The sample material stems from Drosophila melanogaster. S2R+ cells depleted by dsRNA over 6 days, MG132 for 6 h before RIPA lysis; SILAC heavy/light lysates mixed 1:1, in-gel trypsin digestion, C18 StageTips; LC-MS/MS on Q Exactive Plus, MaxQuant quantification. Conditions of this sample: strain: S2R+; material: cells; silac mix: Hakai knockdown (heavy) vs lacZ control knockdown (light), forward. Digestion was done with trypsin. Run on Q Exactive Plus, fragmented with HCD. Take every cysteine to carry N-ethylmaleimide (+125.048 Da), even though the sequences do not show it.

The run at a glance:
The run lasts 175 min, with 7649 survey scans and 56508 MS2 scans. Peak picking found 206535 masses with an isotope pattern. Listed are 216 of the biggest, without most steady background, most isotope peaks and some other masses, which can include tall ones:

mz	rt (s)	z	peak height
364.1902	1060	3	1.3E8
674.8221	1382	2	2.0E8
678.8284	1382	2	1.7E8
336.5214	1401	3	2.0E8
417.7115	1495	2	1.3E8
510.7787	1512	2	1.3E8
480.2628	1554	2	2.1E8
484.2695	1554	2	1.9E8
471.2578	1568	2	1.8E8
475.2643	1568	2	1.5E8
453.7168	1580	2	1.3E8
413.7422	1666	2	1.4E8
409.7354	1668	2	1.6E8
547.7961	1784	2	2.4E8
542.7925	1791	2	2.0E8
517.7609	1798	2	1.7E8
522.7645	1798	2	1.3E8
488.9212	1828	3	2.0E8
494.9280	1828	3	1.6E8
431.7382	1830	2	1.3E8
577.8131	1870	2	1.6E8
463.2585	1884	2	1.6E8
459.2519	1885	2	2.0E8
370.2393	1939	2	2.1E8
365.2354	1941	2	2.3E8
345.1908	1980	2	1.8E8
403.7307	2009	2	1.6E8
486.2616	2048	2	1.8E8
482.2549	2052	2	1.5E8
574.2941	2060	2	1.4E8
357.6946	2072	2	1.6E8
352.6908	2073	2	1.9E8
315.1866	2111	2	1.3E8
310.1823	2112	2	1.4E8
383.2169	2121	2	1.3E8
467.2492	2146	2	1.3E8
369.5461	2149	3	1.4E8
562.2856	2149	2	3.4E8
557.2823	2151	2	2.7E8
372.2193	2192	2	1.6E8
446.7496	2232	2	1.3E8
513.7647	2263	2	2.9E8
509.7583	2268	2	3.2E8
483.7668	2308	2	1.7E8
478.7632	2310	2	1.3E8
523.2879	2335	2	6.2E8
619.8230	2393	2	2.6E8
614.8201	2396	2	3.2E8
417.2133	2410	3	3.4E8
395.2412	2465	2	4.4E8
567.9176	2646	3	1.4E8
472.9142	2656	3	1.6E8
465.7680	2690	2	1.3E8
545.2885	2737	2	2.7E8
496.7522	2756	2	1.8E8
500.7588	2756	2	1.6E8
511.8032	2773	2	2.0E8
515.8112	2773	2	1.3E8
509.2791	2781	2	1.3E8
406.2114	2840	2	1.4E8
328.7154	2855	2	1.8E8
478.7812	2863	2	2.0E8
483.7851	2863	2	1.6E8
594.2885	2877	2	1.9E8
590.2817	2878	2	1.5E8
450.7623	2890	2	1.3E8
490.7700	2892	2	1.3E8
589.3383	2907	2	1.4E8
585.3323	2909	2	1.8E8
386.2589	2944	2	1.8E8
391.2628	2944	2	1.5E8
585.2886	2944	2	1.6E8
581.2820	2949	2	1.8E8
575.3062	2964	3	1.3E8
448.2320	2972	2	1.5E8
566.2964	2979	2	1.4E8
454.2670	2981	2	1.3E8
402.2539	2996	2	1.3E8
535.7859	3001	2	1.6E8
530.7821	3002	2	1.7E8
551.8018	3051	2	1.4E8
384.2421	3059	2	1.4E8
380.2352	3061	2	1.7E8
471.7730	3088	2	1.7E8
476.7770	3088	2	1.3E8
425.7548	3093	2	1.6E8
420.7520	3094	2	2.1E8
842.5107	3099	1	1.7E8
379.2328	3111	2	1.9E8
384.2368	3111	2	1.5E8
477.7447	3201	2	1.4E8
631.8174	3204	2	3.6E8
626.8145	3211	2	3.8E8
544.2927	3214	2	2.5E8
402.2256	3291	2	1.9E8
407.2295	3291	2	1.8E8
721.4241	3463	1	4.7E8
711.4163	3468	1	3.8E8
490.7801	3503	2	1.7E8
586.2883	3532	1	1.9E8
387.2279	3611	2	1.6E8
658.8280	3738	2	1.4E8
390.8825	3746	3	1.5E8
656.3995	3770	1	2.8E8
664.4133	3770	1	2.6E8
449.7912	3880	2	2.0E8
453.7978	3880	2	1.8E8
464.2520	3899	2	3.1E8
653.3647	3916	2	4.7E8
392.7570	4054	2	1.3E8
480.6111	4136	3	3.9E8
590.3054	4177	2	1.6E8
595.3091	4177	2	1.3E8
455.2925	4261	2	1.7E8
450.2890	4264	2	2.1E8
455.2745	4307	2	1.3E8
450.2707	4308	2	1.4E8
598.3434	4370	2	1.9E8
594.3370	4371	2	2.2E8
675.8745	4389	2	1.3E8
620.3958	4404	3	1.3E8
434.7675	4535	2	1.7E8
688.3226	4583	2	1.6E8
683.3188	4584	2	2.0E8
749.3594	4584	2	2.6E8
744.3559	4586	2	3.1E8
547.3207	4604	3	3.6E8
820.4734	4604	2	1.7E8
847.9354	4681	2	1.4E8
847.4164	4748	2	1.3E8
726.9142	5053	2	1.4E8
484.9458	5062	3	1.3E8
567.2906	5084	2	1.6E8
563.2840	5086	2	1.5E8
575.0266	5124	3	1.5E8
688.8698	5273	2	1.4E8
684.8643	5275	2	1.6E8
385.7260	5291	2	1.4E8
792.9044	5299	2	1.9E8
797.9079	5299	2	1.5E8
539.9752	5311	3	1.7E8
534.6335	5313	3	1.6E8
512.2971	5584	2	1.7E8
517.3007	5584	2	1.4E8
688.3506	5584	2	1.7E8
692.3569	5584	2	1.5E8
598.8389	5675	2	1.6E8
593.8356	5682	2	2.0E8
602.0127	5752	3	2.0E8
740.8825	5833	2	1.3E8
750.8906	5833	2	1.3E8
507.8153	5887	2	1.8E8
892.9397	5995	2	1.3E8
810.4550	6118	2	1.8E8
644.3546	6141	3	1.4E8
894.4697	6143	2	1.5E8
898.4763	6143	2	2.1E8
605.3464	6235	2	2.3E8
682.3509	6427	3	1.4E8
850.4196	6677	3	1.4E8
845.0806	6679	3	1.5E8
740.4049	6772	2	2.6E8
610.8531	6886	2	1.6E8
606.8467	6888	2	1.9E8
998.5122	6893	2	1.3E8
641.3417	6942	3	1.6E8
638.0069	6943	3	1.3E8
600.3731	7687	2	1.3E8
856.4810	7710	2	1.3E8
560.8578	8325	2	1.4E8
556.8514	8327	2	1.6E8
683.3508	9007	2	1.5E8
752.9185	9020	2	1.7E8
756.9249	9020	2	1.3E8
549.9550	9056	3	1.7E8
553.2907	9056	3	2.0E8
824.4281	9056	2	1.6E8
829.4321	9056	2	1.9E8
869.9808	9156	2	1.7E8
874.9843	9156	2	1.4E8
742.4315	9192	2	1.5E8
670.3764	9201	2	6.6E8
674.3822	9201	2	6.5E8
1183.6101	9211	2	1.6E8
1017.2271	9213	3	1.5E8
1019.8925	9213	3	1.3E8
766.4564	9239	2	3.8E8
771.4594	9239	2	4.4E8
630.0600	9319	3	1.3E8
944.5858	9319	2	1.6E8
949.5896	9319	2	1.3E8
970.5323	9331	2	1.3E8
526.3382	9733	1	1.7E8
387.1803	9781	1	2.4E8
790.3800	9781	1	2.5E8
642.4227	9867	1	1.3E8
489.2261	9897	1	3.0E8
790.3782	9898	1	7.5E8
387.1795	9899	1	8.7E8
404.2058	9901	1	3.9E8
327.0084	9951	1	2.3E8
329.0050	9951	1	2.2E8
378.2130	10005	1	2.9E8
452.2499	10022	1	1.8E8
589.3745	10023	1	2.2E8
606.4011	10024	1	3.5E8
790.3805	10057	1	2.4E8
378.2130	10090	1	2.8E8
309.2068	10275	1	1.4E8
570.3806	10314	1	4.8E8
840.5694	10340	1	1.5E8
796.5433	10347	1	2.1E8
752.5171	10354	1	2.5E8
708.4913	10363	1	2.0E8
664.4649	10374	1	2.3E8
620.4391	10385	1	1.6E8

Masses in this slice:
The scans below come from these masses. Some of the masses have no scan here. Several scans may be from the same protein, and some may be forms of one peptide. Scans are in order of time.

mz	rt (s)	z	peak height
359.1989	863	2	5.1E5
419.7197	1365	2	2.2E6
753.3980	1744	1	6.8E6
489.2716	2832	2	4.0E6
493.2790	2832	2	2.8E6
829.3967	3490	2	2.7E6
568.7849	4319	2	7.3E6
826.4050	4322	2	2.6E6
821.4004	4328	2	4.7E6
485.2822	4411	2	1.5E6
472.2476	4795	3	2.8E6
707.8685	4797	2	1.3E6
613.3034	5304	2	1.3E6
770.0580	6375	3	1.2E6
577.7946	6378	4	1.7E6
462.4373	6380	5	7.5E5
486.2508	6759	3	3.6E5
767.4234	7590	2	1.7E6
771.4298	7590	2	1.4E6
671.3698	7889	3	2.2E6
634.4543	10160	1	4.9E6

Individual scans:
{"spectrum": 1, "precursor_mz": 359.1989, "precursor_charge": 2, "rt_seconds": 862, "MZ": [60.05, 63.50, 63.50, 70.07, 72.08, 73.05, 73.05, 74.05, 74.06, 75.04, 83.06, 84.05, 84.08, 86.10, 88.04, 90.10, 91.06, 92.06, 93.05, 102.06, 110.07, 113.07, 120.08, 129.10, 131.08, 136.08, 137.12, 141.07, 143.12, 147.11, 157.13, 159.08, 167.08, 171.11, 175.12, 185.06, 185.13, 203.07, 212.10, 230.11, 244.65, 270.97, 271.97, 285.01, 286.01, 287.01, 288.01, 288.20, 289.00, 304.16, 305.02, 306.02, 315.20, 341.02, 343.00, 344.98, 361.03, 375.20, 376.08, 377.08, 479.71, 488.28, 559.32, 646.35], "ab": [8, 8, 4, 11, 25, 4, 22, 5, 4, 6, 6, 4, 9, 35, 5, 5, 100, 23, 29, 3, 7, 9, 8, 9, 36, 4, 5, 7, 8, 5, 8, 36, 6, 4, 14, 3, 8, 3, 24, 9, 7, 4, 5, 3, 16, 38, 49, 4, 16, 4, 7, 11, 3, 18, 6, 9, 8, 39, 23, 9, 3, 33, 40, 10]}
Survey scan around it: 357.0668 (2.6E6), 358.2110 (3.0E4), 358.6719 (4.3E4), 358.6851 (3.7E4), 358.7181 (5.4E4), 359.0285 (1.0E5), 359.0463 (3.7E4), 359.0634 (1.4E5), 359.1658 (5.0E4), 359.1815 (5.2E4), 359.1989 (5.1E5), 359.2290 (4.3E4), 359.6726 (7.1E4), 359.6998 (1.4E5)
Proposed peptide: ASALAER
How sure: secure
Competing matches: none
Protein: beta-N-acetylhexosaminidase (Hexo1, Q0E8H9)
Peak annotations: y5 at 559.32 | y3 at 375.20 | a2 at 131.08 | b2 at 159.08 | L/I immonium at 86.10 | y4 at 488.28 | b3-H2O at 212.10 | y1 at 175.12 | y6 at 646.35 | b3 at 230.11 | S immonium at 60.05 | y4(2+) at 244.65 | b2-H2O at 141.07 | y2 at 304.16 | E-H2O immonium at 84.05 | E immonium at 102.06

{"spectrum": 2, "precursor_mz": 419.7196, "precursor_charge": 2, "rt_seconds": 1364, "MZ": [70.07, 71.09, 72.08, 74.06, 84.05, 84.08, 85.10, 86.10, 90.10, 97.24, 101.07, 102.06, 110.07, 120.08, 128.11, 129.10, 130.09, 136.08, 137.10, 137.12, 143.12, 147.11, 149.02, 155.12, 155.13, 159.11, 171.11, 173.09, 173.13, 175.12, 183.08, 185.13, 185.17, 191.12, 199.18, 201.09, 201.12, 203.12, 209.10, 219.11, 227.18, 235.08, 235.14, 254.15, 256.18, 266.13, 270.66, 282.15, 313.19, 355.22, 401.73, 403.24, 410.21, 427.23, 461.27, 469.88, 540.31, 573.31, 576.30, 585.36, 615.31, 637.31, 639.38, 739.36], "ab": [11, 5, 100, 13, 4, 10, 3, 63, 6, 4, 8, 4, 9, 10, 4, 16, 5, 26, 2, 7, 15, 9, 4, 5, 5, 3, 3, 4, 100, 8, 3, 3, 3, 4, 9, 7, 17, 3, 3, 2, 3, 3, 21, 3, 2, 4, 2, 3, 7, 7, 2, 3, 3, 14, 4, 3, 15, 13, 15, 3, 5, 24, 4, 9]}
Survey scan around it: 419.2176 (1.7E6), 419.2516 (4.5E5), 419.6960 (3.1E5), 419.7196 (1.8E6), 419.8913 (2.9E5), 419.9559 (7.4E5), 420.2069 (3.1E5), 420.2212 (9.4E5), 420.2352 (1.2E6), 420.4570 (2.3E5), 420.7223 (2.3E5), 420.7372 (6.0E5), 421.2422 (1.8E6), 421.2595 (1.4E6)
Proposed peptide: VYDNSLK
How sure: favoured
Competing matches: none
Protein: beta-N-acetylhexosaminidase (Hexo1, Q0E8H9), if the peptide is right
Peak annotations: V immonium at 72.08 | L/I immonium at 86.10 | Y immonium at 136.08 | a2 at 235.14 | y1-H2O at 129.10 | y5 at 576.30 | K-NH3 immonium at 84.08 | y6 at 739.36 | y1 at 147.11 | y1-NH3 at 130.09 | y4 at 461.27

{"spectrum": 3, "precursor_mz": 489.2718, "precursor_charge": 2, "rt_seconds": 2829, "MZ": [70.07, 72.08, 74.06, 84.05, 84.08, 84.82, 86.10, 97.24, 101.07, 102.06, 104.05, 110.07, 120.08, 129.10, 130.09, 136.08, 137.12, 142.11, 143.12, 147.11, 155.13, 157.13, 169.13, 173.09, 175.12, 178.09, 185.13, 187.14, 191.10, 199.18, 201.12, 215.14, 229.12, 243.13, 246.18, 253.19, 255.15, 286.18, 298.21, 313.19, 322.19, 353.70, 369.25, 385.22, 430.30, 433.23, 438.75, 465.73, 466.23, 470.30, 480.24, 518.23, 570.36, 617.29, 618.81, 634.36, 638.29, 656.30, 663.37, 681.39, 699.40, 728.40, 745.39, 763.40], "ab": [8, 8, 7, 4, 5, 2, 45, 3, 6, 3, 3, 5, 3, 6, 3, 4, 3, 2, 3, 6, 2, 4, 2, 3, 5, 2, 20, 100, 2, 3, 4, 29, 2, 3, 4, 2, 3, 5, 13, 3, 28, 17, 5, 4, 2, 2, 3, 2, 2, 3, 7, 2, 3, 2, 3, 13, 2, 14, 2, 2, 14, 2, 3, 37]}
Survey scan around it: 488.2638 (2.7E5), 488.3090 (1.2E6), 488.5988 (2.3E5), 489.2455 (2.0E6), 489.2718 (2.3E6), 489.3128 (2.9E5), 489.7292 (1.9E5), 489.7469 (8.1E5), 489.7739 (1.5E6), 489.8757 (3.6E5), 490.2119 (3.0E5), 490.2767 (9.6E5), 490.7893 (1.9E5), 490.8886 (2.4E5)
Proposed peptide: TLEGM[+15.9949]ALVK
How sure: secure
Competing matches: none
Protein: beta-N-acetylhexosaminidase (Hexo1, Q0E8H9)
Peak annotations: a2 at 187.14 | L/I immonium at 86.10 | y7 at 763.40 | b2 at 215.14 | internal AL at 185.13 | y7-CH4SO at 699.40 | y6 at 634.36 | V immonium at 72.08 | a1 at 74.06 | y1-H2O at 129.10 | y1 at 147.11 | K-NH3 immonium at 84.08 | internal AL-CO at 157.13 | E-H2O immonium at 84.05 | y2 at 246.18 | y8(2+) at 438.75 | y7-H2O at 745.39 | internal LE at 243.13 | E immonium at 102.06 | y6-CH4SO at 570.36 | y1-NH3 at 130.09 | M immonium at 104.05 | y4 at 430.30

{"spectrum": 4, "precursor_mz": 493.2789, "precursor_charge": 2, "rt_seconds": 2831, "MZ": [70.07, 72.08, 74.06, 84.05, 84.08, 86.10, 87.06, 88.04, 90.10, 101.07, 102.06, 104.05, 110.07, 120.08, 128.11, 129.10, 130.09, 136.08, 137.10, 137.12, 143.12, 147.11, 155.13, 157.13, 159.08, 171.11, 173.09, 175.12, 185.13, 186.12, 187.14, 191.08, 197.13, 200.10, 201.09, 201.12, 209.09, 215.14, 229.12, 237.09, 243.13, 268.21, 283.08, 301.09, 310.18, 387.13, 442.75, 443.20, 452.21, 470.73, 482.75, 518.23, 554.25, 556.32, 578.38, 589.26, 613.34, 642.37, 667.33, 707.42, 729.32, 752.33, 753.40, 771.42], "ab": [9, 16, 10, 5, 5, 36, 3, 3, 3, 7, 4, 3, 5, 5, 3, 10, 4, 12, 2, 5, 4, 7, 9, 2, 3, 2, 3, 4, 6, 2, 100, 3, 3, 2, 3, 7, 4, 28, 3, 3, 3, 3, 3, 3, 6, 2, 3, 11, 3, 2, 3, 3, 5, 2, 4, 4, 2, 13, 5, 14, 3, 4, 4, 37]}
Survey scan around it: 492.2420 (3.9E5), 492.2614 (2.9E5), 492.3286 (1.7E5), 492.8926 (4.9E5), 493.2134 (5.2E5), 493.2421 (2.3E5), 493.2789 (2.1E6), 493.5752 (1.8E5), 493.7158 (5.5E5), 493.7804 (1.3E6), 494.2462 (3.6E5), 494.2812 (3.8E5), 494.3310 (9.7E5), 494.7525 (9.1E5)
Against scan 3, this peptide measures about 8.01 Da heavier. Shared peaks include that scan's b2. Moved by the same mass, divided by the ion's charge: that scan's y1 to 155.13, y6 to 642.37, y7 to 771.42, y8(2+) to 442.75.
Proposed peptide: TLEGM[+15.9949]ALVK[+8.0142]
How sure: secure
Competing matches: none
Protein: beta-N-acetylhexosaminidase (Hexo1, Q0E8H9)
Peak annotations: a2 at 187.14 | y7 at 771.42 | L/I immonium at 86.10 | b2 at 215.14 | V immonium at 72.08 | y7-CH4SO at 707.42 | y6 at 642.37 | a1 at 74.06 | y1 at 155.13 | internal AL at 185.13 | E-H2O immonium at 84.05 | y1-H2O at 137.12 | E immonium at 102.06 | y7-H2O at 753.40 | y6-CH4SO at 578.38 | b2-H2O at 197.13 | internal LE at 243.13 | y8(2+) at 442.75 | M immonium at 104.05 | internal AL-CO at 157.13

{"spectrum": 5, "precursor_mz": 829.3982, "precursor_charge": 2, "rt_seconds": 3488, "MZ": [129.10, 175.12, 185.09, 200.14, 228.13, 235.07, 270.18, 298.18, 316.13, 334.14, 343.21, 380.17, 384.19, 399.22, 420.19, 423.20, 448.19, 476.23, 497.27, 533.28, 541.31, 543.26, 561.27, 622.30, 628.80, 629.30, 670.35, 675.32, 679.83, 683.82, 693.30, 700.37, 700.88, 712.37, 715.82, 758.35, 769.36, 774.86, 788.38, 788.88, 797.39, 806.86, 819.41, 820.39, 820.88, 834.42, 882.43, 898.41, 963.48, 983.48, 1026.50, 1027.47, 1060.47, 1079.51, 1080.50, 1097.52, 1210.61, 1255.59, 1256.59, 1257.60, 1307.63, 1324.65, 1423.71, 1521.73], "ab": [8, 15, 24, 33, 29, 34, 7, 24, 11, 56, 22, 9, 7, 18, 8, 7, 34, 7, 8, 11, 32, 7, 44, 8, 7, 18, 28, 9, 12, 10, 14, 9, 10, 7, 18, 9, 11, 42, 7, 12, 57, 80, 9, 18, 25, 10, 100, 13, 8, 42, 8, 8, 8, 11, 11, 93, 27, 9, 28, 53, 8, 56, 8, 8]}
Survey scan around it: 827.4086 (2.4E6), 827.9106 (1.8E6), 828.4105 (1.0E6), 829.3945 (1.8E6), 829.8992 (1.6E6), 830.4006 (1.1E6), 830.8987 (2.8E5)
Proposed peptide: M[+15.9949]SVNINTPDEPTPAR
How sure: secure
Competing matches: none
Protein: beta-N-acetylhexosaminidase (Hexo1, Q0E8H9)
Peak annotations: y8 at 882.43 | y10 at 1097.52 | b3 at 334.14 | y12 at 1324.65 | b5 at 561.27 | y9 at 983.48 | b2 at 235.07 | b4 at 448.19 | internal NI-CO at 200.14 | y5 at 541.31 | internal NI at 228.13 | y6 at 670.35 | y11 at 1210.61 | parent-NH3(2+) at 820.88 | y3 at 343.21 | parent-H2O(2+) at 820.39 | y1 at 175.12 | y10-NH3 at 1080.50 | b3-H2O at 316.13 | y10-H2O at 1079.51 | a5 at 533.28 | b7-H2O at 758.35 | b6 at 675.32 | b5-CH4SO at 497.27 | y13 at 1423.71 | a4 at 420.19 | y12-NH3 at 1307.63 | y13(2+) at 712.37 | y7-H2O(2+) at 384.19 | b5-H2O at 543.26

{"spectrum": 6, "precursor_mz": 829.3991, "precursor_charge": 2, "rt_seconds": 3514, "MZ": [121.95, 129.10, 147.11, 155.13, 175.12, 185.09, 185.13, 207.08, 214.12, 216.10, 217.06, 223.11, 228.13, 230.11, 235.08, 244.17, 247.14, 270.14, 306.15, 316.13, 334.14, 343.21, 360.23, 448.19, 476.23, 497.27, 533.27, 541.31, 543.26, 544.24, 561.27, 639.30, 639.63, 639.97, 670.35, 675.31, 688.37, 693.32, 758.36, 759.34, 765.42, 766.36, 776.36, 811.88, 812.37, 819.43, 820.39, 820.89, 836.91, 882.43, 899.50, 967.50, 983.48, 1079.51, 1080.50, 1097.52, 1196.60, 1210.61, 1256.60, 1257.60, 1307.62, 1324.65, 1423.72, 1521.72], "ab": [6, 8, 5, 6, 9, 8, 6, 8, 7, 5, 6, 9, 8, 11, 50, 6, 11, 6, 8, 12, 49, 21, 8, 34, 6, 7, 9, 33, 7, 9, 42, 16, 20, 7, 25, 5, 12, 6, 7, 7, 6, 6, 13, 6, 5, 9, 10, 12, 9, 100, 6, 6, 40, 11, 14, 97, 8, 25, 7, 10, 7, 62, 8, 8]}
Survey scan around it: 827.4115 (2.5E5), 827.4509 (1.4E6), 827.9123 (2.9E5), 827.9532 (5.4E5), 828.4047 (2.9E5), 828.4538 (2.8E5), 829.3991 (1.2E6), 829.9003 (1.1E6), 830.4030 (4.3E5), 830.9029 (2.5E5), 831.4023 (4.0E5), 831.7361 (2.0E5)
Same precursor as scan 5 and at about the same time. Recurring here: that scan's y5, y6, y8, y9, y10, y11, y12 and y13.
Proposed peptide: M[+15.9949]SVNINTPDEPTPAR
How sure: secure
Competing matches: none
Protein: beta-N-acetylhexosaminidase (Hexo1, Q0E8H9)
Peak annotations: y8 at 882.43 | y10 at 1097.52 | y12 at 1324.65 | b2 at 235.08 | b3 at 334.14 | b5 at 561.27 | y9 at 983.48 | b4 at 448.19 | y5 at 541.31 | y6 at 670.35 | y11 at 1210.61 | y3 at 343.21 | y10-NH3 at 1080.50 | b7 at 776.36 | b3-H2O at 316.13 | parent-NH3(2+) at 820.89 | y10-H2O at 1079.51 | parent-H2O(2+) at 820.39 | y1 at 175.12 | a5 at 533.27 | b5-NH3 at 544.24 | y13 at 1423.72 | a3 at 306.15 | internal NI at 228.13 | a2 at 207.08 | b7-NH3 at 759.34 | b5-H2O at 543.26 | y12-NH3 at 1307.62 | b5-CH4SO at 497.27 | internal VN at 214.12 | b7-H2O at 758.36 | b2-H2O at 217.06 | b3-CH4SO at 270.14 | internal NT at 216.10 | b6 at 675.31

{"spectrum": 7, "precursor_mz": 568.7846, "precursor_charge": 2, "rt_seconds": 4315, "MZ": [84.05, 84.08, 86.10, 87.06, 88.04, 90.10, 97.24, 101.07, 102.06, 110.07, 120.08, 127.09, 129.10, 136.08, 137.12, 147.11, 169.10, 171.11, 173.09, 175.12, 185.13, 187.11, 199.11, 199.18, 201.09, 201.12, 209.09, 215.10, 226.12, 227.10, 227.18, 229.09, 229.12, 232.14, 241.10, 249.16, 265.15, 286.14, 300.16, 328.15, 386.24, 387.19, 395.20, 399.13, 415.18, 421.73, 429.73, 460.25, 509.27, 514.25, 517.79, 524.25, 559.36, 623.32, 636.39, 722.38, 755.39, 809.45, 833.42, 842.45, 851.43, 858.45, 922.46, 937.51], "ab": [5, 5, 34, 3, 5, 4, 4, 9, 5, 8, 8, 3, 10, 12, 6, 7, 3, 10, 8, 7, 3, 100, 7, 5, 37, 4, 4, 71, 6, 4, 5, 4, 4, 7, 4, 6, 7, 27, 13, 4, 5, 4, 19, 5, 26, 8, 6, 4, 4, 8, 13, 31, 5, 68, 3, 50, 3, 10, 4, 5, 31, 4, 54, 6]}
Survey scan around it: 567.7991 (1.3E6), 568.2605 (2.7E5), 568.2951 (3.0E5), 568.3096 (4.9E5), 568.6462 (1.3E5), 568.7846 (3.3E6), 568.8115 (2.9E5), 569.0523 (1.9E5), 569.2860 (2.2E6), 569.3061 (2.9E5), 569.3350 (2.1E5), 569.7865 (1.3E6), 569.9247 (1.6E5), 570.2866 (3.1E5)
Proposed peptide: DVAEVVEYGR
How sure: secure
Competing matches: none
Protein: beta-N-acetylhexosaminidase (Hexo1, Q0E8H9)
Peak annotations: a2 at 187.11 | b2 at 215.10 | y5 at 623.32 | y8 at 922.46 | y6 at 722.38 | internal AE at 201.09 | y7 at 851.43 | y4 at 524.25 | b3 at 286.14 | b4 at 415.18 | y3 at 395.20 | internal VAE at 300.16 | Y immonium at 136.08 | internal VA at 171.11 | b5 at 514.25 | internal AE-CO at 173.09 | y1 at 175.12 | y2 at 232.14 | a1 at 88.04 | E-H2O immonium at 84.05 | E immonium at 102.06 | a4 at 387.19 | internal EV at 229.12 | y7-H2O at 833.42 | internal EV-CO at 201.12

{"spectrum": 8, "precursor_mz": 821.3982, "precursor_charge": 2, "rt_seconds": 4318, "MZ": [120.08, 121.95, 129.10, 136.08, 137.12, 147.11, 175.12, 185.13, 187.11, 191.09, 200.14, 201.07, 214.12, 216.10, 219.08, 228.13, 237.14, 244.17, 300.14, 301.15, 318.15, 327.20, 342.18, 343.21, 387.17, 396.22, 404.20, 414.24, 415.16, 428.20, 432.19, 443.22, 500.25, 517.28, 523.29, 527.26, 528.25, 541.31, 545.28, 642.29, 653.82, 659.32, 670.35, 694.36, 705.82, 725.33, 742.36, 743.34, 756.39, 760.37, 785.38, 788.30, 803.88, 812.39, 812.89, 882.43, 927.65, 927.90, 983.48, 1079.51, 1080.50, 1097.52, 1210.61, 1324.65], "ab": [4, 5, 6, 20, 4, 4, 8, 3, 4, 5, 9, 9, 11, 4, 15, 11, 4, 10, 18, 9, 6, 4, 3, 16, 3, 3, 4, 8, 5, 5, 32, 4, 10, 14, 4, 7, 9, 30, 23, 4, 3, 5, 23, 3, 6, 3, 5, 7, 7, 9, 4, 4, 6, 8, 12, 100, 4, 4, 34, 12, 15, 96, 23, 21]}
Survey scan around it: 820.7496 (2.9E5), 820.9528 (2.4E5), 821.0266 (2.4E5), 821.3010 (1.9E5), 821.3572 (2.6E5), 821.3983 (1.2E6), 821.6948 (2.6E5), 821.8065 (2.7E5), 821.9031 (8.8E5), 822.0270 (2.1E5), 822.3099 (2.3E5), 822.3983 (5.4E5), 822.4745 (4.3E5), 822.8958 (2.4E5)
Relative to scan 5, the neutral mass is about 16.00 Da lighter. Shared peaks include scan 5's y3, y5, y6, y8, y9, y10, y11 and y12. Moved by the same mass: that scan's b2 to 219.08, b3 to 318.15, b4 to 432.19, b5 to 545.28, b6 to 659.32.
Proposed peptide: MSVNINTPDEPTPAR
How sure: secure
Competing matches: none
Protein: beta-N-acetylhexosaminidase (Hexo1, Q0E8H9)
Peak annotations: y8 at 882.43 | y10 at 1097.52 | y9 at 983.48 | b4 at 432.19 | y5 at 541.31 | b5 at 545.28 | y11 at 1210.61 | y6 at 670.35 | y12 at 1324.65 | b3-H2O at 300.14 | y3 at 343.21 | y10-NH3 at 1080.50 | b2 at 219.08 | a5 at 517.28 | y10-H2O at 1079.51 | parent-NH3(2+) at 812.89 | internal NI at 228.13 | internal VN at 214.12 | b5-NH3 at 528.25 | internal NI-CO at 200.14 | b2-H2O at 201.07 | b7 at 760.37 | internal SVN at 301.15 | internal SVNI at 414.24 | parent-H2O(2+) at 812.39 | y1 at 175.12 | b7-NH3 at 743.34 | b5-H2O at 527.26 | b3 at 318.15 | b7-H2O at 742.36 | b4-NH3 at 415.16 | b6 at 659.32 | a2 at 191.09 | internal NT at 216.10 | y7 at 785.38 | a4 at 404.20 | internal VNI at 327.20 | b6-NH3 at 642.29 | internal SV at 187.11 | internal NINT at 443.22 | y12-H2O(2+) at 653.82 | internal NIN at 342.18

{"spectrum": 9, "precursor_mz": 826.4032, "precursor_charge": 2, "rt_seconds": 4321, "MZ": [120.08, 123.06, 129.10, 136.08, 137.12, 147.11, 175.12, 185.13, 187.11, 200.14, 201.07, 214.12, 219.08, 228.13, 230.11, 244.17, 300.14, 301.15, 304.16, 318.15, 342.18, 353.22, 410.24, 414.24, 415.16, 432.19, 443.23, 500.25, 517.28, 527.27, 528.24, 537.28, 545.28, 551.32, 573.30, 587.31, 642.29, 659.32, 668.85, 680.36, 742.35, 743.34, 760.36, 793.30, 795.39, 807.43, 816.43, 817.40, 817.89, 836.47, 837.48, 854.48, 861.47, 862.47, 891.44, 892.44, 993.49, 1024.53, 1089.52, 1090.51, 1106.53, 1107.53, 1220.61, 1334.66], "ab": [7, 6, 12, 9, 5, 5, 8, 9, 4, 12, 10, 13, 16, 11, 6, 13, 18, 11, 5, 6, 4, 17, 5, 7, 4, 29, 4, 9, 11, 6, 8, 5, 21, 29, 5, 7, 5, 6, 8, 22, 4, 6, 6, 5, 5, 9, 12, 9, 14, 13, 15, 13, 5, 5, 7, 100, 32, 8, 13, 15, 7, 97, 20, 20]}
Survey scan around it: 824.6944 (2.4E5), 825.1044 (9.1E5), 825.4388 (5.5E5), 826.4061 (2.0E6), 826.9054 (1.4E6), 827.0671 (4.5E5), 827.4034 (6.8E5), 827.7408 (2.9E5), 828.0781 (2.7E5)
Relative to scan 8, this peptide measures about 10.01 Da heavier. Shared peaks include scan 8's b2, b3, b4, b5, b6 and b7. Shifted by that mass: scan 8's y1 to 185.13, y3 to 353.22, y5 to 551.32, y6 to 680.36, y7 to 795.39.
Proposed peptide: MSVNINTPDEPTPAR[+10.0083]
How sure: secure
Competing matches: none
Protein: beta-N-acetylhexosaminidase (Hexo1, Q0E8H9)
Peak annotations: y8 at 892.44 | y10 at 1107.53 | y9 at 993.49 | b4 at 432.19 | y5 at 551.32 | y6 at 680.36 | b5 at 545.28 | y12 at 1334.66 | y11 at 1220.61 | b3-H2O at 300.14 | y3 at 353.22 | b2 at 219.08 | y10-NH3 at 1090.51 | parent-NH3(2+) at 817.89 | internal VN at 214.12 | y10-H2O at 1089.52 | internal NI-CO at 200.14 | internal SVN at 301.15 | internal NI at 228.13 | a5 at 517.28 | b2-H2O at 201.07 | y1 at 185.13 | parent-H2O(2+) at 817.40 | b5-NH3 at 528.24 | internal SVNI at 414.24 | b7-NH3 at 743.34 | b6 at 659.32 | b7 at 760.36 | b5-H2O at 527.27 | b3 at 318.15 | y7 at 795.39 | b6-NH3 at 642.29 | internal NINT at 443.23 | internal SV at 187.11 | b7-H2O at 742.35 | b4-NH3 at 415.16 | internal NIN at 342.18

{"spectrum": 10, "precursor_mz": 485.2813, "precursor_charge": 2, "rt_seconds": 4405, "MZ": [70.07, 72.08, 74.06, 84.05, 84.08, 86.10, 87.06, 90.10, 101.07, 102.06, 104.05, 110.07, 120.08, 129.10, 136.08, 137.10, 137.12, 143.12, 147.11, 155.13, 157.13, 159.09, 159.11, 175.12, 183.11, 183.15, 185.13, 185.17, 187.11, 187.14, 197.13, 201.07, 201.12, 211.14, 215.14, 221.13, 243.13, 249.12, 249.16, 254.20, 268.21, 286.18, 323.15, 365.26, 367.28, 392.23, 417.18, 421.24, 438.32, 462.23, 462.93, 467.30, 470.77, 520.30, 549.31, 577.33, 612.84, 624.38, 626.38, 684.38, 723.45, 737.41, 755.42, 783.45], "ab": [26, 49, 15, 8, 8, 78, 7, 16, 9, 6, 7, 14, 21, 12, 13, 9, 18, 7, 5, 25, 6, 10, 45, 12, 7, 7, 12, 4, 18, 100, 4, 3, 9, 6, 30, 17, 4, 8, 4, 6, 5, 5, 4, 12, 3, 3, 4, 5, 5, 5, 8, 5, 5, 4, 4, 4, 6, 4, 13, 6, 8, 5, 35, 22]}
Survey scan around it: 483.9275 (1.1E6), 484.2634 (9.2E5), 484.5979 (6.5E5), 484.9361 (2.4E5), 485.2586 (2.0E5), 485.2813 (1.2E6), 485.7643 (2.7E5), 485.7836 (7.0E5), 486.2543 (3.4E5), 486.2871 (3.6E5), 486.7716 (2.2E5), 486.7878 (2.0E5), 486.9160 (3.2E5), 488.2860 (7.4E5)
Against scan 4, this peptide measures about 16.00 Da lighter. Shared peaks include scan 4's b2 and y1. Moved by the same mass: that scan's y6 to 626.38, y7 to 755.42.
Proposed peptide: TLEGMALVK[+8.0142]
How sure: secure
Competing matches: none
Protein: beta-N-acetylhexosaminidase (Hexo1, Q0E8H9)
Peak annotations: a2 at 187.14 | L/I immonium at 86.10 | V immonium at 72.08 | y7 at 755.42 | b2 at 215.14 | y1 at 155.13 | y1-H2O at 137.12 | a1 at 74.06 | y6 at 626.38 | internal AL at 185.13 | E-H2O immonium at 84.05 | M immonium at 104.05 | internal AL-CO at 157.13 | E immonium at 102.06 | y2 at 254.20 | y4 at 438.32 | y7-H2O at 737.41 | internal LE at 243.13 | b2-H2O at 197.13 | y3 at 367.28

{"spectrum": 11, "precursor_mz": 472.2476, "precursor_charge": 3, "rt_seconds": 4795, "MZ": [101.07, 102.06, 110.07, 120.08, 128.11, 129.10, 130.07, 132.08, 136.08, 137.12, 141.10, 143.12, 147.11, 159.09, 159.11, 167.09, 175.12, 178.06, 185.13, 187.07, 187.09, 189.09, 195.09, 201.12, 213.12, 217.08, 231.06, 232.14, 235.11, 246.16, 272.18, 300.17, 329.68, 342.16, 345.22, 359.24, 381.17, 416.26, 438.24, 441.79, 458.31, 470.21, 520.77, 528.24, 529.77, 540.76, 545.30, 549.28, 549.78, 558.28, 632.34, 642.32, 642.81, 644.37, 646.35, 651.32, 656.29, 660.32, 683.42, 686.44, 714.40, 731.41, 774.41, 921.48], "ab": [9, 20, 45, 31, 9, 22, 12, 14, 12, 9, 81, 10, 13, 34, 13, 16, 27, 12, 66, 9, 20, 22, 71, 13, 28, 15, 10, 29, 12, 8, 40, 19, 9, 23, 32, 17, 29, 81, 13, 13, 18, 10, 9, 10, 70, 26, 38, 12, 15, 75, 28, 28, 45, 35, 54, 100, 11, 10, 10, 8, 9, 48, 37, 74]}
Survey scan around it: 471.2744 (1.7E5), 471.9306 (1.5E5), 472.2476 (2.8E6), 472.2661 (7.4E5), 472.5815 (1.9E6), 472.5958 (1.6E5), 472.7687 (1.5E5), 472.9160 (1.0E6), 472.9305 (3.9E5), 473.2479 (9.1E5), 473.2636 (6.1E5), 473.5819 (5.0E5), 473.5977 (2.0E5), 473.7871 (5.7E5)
Proposed peptide: LWGHFQTEALGR
How sure: secure
Competing matches: none
Protein: beta-N-acetylhexosaminidase (Hexo1, Q0E8H9)
Peak annotations: y11(2+) at 651.32 | y4 at 416.26 | y10(2+) at 558.28 | y8 at 921.48 | internal GH at 195.09 | y9(2+) at 529.77 | internal AL at 185.13 | y6 at 646.35 | H immonium at 110.07 | y11-NH3(2+) at 642.81 | a2 at 272.18 | y5 at 545.30 | y7 at 774.41 | W immonium at 159.09 | y3 at 345.22 | F immonium at 120.08 | internal WGH at 381.17 | y2 at 232.14 | y11-H2O(2+) at 642.32 | y1 at 175.12 | internal GHF at 342.16 | E immonium at 102.06 | b2 at 300.17 | internal GH-CO at 167.09 | y10-NH3(2+) at 549.78 | y10-H2O(2+) at 549.28 | internal WGHF at 528.24 | internal GHFQ at 470.21 | Q immonium at 101.07 | y9-H2O(2+) at 520.77

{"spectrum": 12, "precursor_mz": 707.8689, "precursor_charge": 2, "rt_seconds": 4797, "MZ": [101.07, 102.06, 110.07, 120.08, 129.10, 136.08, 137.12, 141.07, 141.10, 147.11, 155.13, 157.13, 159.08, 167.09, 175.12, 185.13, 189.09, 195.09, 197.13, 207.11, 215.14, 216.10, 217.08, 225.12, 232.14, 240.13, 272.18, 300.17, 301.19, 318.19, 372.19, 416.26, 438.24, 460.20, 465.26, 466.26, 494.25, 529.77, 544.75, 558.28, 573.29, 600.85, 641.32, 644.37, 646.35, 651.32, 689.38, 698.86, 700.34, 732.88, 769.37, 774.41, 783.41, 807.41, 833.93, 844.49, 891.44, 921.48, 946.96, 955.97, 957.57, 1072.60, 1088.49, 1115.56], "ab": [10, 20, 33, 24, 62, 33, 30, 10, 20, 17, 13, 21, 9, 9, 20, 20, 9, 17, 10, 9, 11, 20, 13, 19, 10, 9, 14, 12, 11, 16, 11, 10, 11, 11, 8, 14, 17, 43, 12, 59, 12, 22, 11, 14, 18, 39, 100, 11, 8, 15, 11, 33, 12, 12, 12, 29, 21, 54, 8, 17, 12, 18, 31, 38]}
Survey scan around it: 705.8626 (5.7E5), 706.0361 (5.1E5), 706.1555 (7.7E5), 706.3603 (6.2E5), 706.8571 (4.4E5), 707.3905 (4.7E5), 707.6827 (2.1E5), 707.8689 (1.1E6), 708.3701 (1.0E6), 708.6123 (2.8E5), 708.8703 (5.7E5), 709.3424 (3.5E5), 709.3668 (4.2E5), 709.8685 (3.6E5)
The same neutral mass as scan 11, at another charge and at about the same time. The peaks in common include that scan's y2, y4, y6, y7, y8, y9(2+), y10(2+) and y11(2+).
Proposed peptide: LWGHFQTEALGR
How sure: secure
Competing matches: none
Protein: beta-N-acetylhexosaminidase (Hexo1, Q0E8H9)
Peak annotations: y10(2+) at 558.28 | y8 at 921.48 | y9(2+) at 529.77 | y11(2+) at 651.32 | y10 at 1115.56 | y7 at 774.41 | H immonium at 110.07 | F immonium at 120.08 | y1 at 175.12 | E immonium at 102.06 | y6 at 646.35 | b4 at 494.25 | a4 at 466.26 | a2 at 272.18 | b2 at 300.17 | parent-H2O(2+) at 698.86 | b5 at 641.32 | Q immonium at 101.07 | y4 at 416.26 | y2 at 232.14

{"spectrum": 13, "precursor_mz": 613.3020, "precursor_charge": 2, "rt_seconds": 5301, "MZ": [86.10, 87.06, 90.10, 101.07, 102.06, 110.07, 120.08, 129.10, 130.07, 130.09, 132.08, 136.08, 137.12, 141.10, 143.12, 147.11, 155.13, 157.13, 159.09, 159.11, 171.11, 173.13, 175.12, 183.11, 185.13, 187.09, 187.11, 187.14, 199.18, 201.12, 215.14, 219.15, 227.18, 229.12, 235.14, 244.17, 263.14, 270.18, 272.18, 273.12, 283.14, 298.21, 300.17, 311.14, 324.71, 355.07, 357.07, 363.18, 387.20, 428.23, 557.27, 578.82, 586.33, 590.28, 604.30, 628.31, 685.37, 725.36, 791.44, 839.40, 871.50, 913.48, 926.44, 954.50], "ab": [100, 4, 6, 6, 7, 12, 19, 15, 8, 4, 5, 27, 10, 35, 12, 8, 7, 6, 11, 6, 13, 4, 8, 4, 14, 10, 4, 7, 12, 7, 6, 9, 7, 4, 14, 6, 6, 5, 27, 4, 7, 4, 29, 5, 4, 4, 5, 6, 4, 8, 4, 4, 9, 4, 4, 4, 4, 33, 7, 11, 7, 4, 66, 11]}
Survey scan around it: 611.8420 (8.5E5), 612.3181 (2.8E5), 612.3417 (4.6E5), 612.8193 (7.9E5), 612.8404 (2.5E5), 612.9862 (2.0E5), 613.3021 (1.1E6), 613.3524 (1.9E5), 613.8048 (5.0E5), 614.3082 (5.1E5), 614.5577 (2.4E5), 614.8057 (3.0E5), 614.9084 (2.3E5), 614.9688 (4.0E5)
Proposed peptide: LWSNPAEGWR[+10.0083]
How sure: secure
Competing matches: none
Protein: beta-N-acetylhexosaminidase (Hexo1, Q0E8H9)
Peak annotations: L/I immonium at 86.10 | y8 at 926.44 | y6 at 725.36 | b2 at 300.17 | a2 at 272.18 | y1 at 185.13 | y7 at 839.40 | W immonium at 159.09 | y3 at 428.23 | E immonium at 102.06 | y6(2+) at 363.18 | parent-H2O(2+) at 604.30 | y4 at 557.27 | y5 at 628.31 | N immonium at 87.06 | b3 at 387.20

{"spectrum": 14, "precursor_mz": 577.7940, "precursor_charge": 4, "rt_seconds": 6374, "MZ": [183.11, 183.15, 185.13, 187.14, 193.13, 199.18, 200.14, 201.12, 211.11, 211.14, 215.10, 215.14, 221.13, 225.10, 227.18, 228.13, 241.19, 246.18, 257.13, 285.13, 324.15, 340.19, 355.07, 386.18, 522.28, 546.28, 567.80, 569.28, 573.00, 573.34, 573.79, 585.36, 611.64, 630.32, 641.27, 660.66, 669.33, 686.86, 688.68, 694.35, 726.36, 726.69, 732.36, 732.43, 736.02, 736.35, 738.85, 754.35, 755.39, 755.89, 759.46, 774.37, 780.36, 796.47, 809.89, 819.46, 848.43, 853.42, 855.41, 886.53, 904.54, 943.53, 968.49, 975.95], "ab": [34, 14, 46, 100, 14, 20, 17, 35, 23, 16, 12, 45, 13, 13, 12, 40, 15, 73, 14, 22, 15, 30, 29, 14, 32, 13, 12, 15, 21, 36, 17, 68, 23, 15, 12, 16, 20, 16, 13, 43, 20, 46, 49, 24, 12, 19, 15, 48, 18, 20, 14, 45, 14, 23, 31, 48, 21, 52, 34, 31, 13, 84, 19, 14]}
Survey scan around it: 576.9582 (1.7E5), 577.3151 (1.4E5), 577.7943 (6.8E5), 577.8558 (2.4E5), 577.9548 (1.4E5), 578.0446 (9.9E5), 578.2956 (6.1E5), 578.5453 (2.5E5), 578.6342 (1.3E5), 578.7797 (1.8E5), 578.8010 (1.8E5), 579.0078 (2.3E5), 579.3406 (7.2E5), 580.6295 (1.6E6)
Proposed peptide: LNTFHWHITDSHSFPLEVK
How sure: secure
Competing matches: none
Protein: beta-N-acetylhexosaminidase (Hexo1, Q0E8H9)
Peak annotations: y2 at 246.18 | y5 at 585.36 | y18(3+) at 732.36 | y7 at 819.46 | y17(3+) at 694.35 | b2 at 228.13 | y9(2+) at 522.28 | internal PLE at 340.19 | y6 at 732.43 | b2-NH3 at 211.11 | y15(3+) at 611.64 | y14(2+) at 848.43 | y13(2+) iso1 at 755.89 | b12-H2O(2+) at 736.35 | y13(2+) at 755.39 | a2 at 200.14 | y12(2+) at 686.86 | y16(3+) at 660.66 | y11(2+) at 630.32 | internal TFH at 386.18 | b13-NH3(2+) at 780.36

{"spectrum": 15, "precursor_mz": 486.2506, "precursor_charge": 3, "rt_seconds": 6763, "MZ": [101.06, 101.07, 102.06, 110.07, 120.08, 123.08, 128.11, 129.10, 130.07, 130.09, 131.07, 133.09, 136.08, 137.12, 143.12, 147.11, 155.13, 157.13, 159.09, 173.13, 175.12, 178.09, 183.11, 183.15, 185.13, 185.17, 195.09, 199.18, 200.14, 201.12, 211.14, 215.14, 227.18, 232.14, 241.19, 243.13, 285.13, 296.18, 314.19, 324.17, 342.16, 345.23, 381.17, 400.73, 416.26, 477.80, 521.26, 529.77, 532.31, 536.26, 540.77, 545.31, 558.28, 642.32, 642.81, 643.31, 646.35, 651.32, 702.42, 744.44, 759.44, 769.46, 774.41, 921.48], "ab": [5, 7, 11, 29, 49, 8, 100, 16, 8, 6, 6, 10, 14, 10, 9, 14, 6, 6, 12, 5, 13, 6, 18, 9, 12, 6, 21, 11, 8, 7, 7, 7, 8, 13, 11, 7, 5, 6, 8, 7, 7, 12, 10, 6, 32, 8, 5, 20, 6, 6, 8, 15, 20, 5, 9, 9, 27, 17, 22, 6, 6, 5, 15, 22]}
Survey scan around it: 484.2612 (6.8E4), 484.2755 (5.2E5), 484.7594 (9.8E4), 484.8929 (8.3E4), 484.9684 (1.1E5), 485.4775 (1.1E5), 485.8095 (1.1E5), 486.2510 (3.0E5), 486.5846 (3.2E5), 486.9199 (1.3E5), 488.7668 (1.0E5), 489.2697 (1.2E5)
Relative to scan 12, this peptide measures about 42.01 Da heavier. The peaks in common include that scan's y2, y4, y6, y7, y8, y9(2+), y10(2+) and y11(2+). Shifted by that mass: scan 12's b4 to 536.26.
Proposed peptide: [+42.0106]-LWGHFQTEALGR
How sure: probable
Competing matches: none
Protein: beta-N-acetylhexosaminidase (Hexo1, Q0E8H9)
Peak annotations: a1 at 128.11 | F immonium at 120.08 | y4 at 416.26 | H immonium at 110.07 | y6 at 646.35 | y8 at 921.48 | internal GH at 195.09 | y10(2+) at 558.28 | y9(2+) at 529.77 | y11(2+) at 651.32 | y5 at 545.31 | y7 at 774.41 | y2 at 232.14 | y1 at 175.12 | y3 at 345.23 | W immonium at 159.09 | internal AL at 185.13 | E immonium at 102.06 | internal WGH at 381.17 | y11-NH3(2+) iso1 at 643.31 | y11-NH3(2+) at 642.81 | a2 at 314.19 | Q immonium at 101.07 | internal GHF at 342.16 | b2-H2O at 324.17 | b4 at 536.26 | internal AL-CO at 157.13 | y11-H2O(2+) at 642.32 | internal HF at 285.13 | y9-NH3(2+) at 521.26

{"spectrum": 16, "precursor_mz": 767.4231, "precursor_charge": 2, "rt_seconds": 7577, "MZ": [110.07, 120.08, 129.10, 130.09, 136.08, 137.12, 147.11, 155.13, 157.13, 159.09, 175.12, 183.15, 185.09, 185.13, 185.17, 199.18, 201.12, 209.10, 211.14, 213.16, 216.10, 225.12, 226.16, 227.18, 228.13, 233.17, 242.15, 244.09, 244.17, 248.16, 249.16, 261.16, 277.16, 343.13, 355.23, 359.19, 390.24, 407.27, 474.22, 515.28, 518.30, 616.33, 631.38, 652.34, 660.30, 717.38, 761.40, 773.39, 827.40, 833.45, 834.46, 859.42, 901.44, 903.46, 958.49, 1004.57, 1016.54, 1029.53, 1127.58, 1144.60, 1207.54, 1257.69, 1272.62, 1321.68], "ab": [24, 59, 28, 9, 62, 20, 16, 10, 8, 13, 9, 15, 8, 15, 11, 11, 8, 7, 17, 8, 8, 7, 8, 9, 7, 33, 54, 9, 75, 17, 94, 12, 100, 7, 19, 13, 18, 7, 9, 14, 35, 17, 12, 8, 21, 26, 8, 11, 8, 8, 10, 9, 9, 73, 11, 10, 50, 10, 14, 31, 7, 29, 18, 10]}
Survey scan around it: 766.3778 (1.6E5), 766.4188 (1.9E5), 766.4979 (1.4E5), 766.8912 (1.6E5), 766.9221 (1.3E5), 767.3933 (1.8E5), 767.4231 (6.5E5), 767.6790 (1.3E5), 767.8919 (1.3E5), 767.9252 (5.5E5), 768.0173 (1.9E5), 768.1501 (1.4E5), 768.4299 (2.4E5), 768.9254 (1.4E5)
Proposed peptide: YIIQIWTTGVDPK
How sure: secure
Competing matches: none
Protein: beta-N-acetylhexosaminidase (Hexo1, Q0E8H9)
Peak annotations: b2 at 277.16 | a2 at 249.16 | y2 at 244.17 | y8 at 903.46 | Y immonium at 136.08 | internal IQ at 242.15 | y9 at 1016.54 | b4 at 518.30 | y10 at 1144.60 | y11 at 1257.69 | y1-H2O at 129.10 | y7 at 717.38 | internal IIQ at 355.23 | b3 at 390.24 | y6 at 616.33 | y1 at 147.11 | y10-NH3 at 1127.58 | y5 at 515.28 | y3 at 359.19 | W immonium at 159.09 | b5 at 631.38 | internal II-CO at 199.18 | internal II at 227.18 | y1-NH3 at 130.09 | y2-H2O at 226.16

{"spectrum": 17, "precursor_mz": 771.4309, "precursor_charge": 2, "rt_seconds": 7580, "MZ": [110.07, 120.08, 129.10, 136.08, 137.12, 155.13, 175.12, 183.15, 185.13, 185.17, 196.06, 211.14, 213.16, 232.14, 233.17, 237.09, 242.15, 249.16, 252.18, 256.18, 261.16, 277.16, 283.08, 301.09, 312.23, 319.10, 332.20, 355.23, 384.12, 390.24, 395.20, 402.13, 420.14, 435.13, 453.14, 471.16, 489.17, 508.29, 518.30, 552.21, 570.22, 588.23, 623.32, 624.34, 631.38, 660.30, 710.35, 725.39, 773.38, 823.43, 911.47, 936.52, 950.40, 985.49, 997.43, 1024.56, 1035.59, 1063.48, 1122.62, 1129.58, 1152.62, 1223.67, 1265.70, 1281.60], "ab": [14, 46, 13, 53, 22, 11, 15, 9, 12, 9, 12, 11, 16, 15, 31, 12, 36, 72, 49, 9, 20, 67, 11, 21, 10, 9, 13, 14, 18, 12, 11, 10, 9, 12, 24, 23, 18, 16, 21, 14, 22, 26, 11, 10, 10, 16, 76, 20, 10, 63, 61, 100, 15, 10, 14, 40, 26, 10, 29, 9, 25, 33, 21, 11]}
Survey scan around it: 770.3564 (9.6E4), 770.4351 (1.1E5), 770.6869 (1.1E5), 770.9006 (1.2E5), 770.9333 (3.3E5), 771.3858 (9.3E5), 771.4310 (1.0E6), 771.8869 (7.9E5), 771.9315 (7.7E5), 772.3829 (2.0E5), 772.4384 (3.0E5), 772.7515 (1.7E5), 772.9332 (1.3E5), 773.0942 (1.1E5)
Against scan 16, this peptide measures about 8.02 Da heavier. The peaks in common include scan 16's b2, b3, b4 and b5. Moved by the same mass: that scan's y1 to 155.13, y2 to 252.18, y6 to 624.34, y7 to 725.39, y8 to 911.47.
Proposed peptide: YIIQIWTTGVDPK[+8.0142]
How sure: secure
Competing matches: none
Protein: beta-N-acetylhexosaminidase (Hexo1, Q0E8H9)
Peak annotations: a2 at 249.16 | b2 at 277.16 | y8 at 911.47 | Y immonium at 136.08 | y2 at 252.18 | y9 at 1024.56 | y10 at 1152.62 | y1-H2O at 137.12 | b4 at 518.30 | y11 at 1265.70 | y7 at 725.39 | internal IIQ at 355.23 | b3 at 390.24 | y1 at 155.13 | y6 at 624.34 | b5 at 631.38

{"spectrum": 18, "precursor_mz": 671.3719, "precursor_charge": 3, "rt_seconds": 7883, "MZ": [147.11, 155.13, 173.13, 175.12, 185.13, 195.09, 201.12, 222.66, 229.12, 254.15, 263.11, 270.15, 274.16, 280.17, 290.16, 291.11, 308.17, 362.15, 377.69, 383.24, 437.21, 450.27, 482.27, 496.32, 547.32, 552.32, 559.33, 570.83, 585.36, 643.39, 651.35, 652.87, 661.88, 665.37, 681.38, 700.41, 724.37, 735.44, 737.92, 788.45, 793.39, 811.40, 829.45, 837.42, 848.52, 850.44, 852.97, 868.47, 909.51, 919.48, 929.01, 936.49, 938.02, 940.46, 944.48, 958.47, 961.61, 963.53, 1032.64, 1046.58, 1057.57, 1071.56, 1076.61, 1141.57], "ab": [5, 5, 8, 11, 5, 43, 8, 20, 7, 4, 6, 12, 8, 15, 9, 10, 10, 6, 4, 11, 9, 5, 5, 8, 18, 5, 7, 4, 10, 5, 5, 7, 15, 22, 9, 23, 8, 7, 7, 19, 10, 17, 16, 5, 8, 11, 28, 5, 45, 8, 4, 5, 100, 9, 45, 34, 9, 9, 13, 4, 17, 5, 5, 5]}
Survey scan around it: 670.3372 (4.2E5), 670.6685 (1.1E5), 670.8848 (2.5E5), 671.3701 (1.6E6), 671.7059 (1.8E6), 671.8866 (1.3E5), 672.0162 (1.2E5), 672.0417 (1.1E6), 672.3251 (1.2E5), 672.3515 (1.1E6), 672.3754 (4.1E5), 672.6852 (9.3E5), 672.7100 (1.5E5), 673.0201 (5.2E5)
Proposed peptide: HGLETLAQLIVYDDIRR
How sure: secure
Competing matches: none
Protein: beta-N-acetylhexosaminidase (Hexo1, Q0E8H9)
Peak annotations: y16(2+) at 938.02 | y15(2+) at 909.51 | b2 at 195.09 | y14(2+) at 852.97 | parent-H2O(3+) at 665.37 | y3(2+) at 222.66 | y13(2+) at 788.45 | y4(2+) at 280.17 | y1 at 175.12 | b8 at 850.44 | b3 at 308.17 | b3-H2O at 290.16 | b9 at 963.53 | y11(2+) at 681.38 | b4 at 437.21 | internal DI-CO at 201.12 | internal DI at 229.12 | y12(2+) at 737.92 | y4 at 559.33 | y6 at 837.42 | y7 at 936.49 | b6 at 651.35 | b9(2+) at 482.27 | b10 at 1076.61 | internal LA at 185.13 | y16-H2O(2+) at 929.01

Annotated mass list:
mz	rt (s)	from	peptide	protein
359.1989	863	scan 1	ASALAER	Hexo1
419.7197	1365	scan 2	VYDNSLK (uncertain)	Hexo1, if the peptide is right
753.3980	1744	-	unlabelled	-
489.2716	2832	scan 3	TLEGM[+15.9949]ALVK	Hexo1
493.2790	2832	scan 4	TLEGM[+15.9949]ALVK[+8.0142]	Hexo1
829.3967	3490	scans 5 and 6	M[+15.9949]SVNINTPDEPTPAR	Hexo1
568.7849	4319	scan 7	DVAEVVEYGR	Hexo1
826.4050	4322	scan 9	MSVNINTPDEPTPAR[+10.0083]	Hexo1
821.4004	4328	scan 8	MSVNINTPDEPTPAR	Hexo1
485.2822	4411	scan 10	TLEGMALVK[+8.0142]	Hexo1
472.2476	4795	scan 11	LWGHFQTEALGR	Hexo1
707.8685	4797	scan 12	LWGHFQTEALGR	Hexo1
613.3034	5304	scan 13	LWSNPAEGWR[+10.0083]	Hexo1
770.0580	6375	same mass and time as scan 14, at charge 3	LNTFHWHITDSHSFPLEVK	Hexo1
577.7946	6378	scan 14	LNTFHWHITDSHSFPLEVK	Hexo1
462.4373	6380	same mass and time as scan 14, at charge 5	LNTFHWHITDSHSFPLEVK	Hexo1
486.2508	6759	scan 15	[+42.0106]-LWGHFQTEALGR	Hexo1
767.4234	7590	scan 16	YIIQIWTTGVDPK	Hexo1
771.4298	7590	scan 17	YIIQIWTTGVDPK[+8.0142]	Hexo1
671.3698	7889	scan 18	HGLETLAQLIVYDDIRR	Hexo1
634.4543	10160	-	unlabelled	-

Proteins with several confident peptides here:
- Scans 1, 3, 4, 5, 6, 7, 8, 9, 10, 11, 12, 13, 14, 15, 16, 17 and 18: 9 peptides of beta-N-acetylhexosaminidase (Hexo1, Q0E8H9). These scans cover residues 133-147, 182-198, 236-263, 284-293, 403-414, 448-460 and 546-562 of its 622 residues. Scan 2 may belong here too.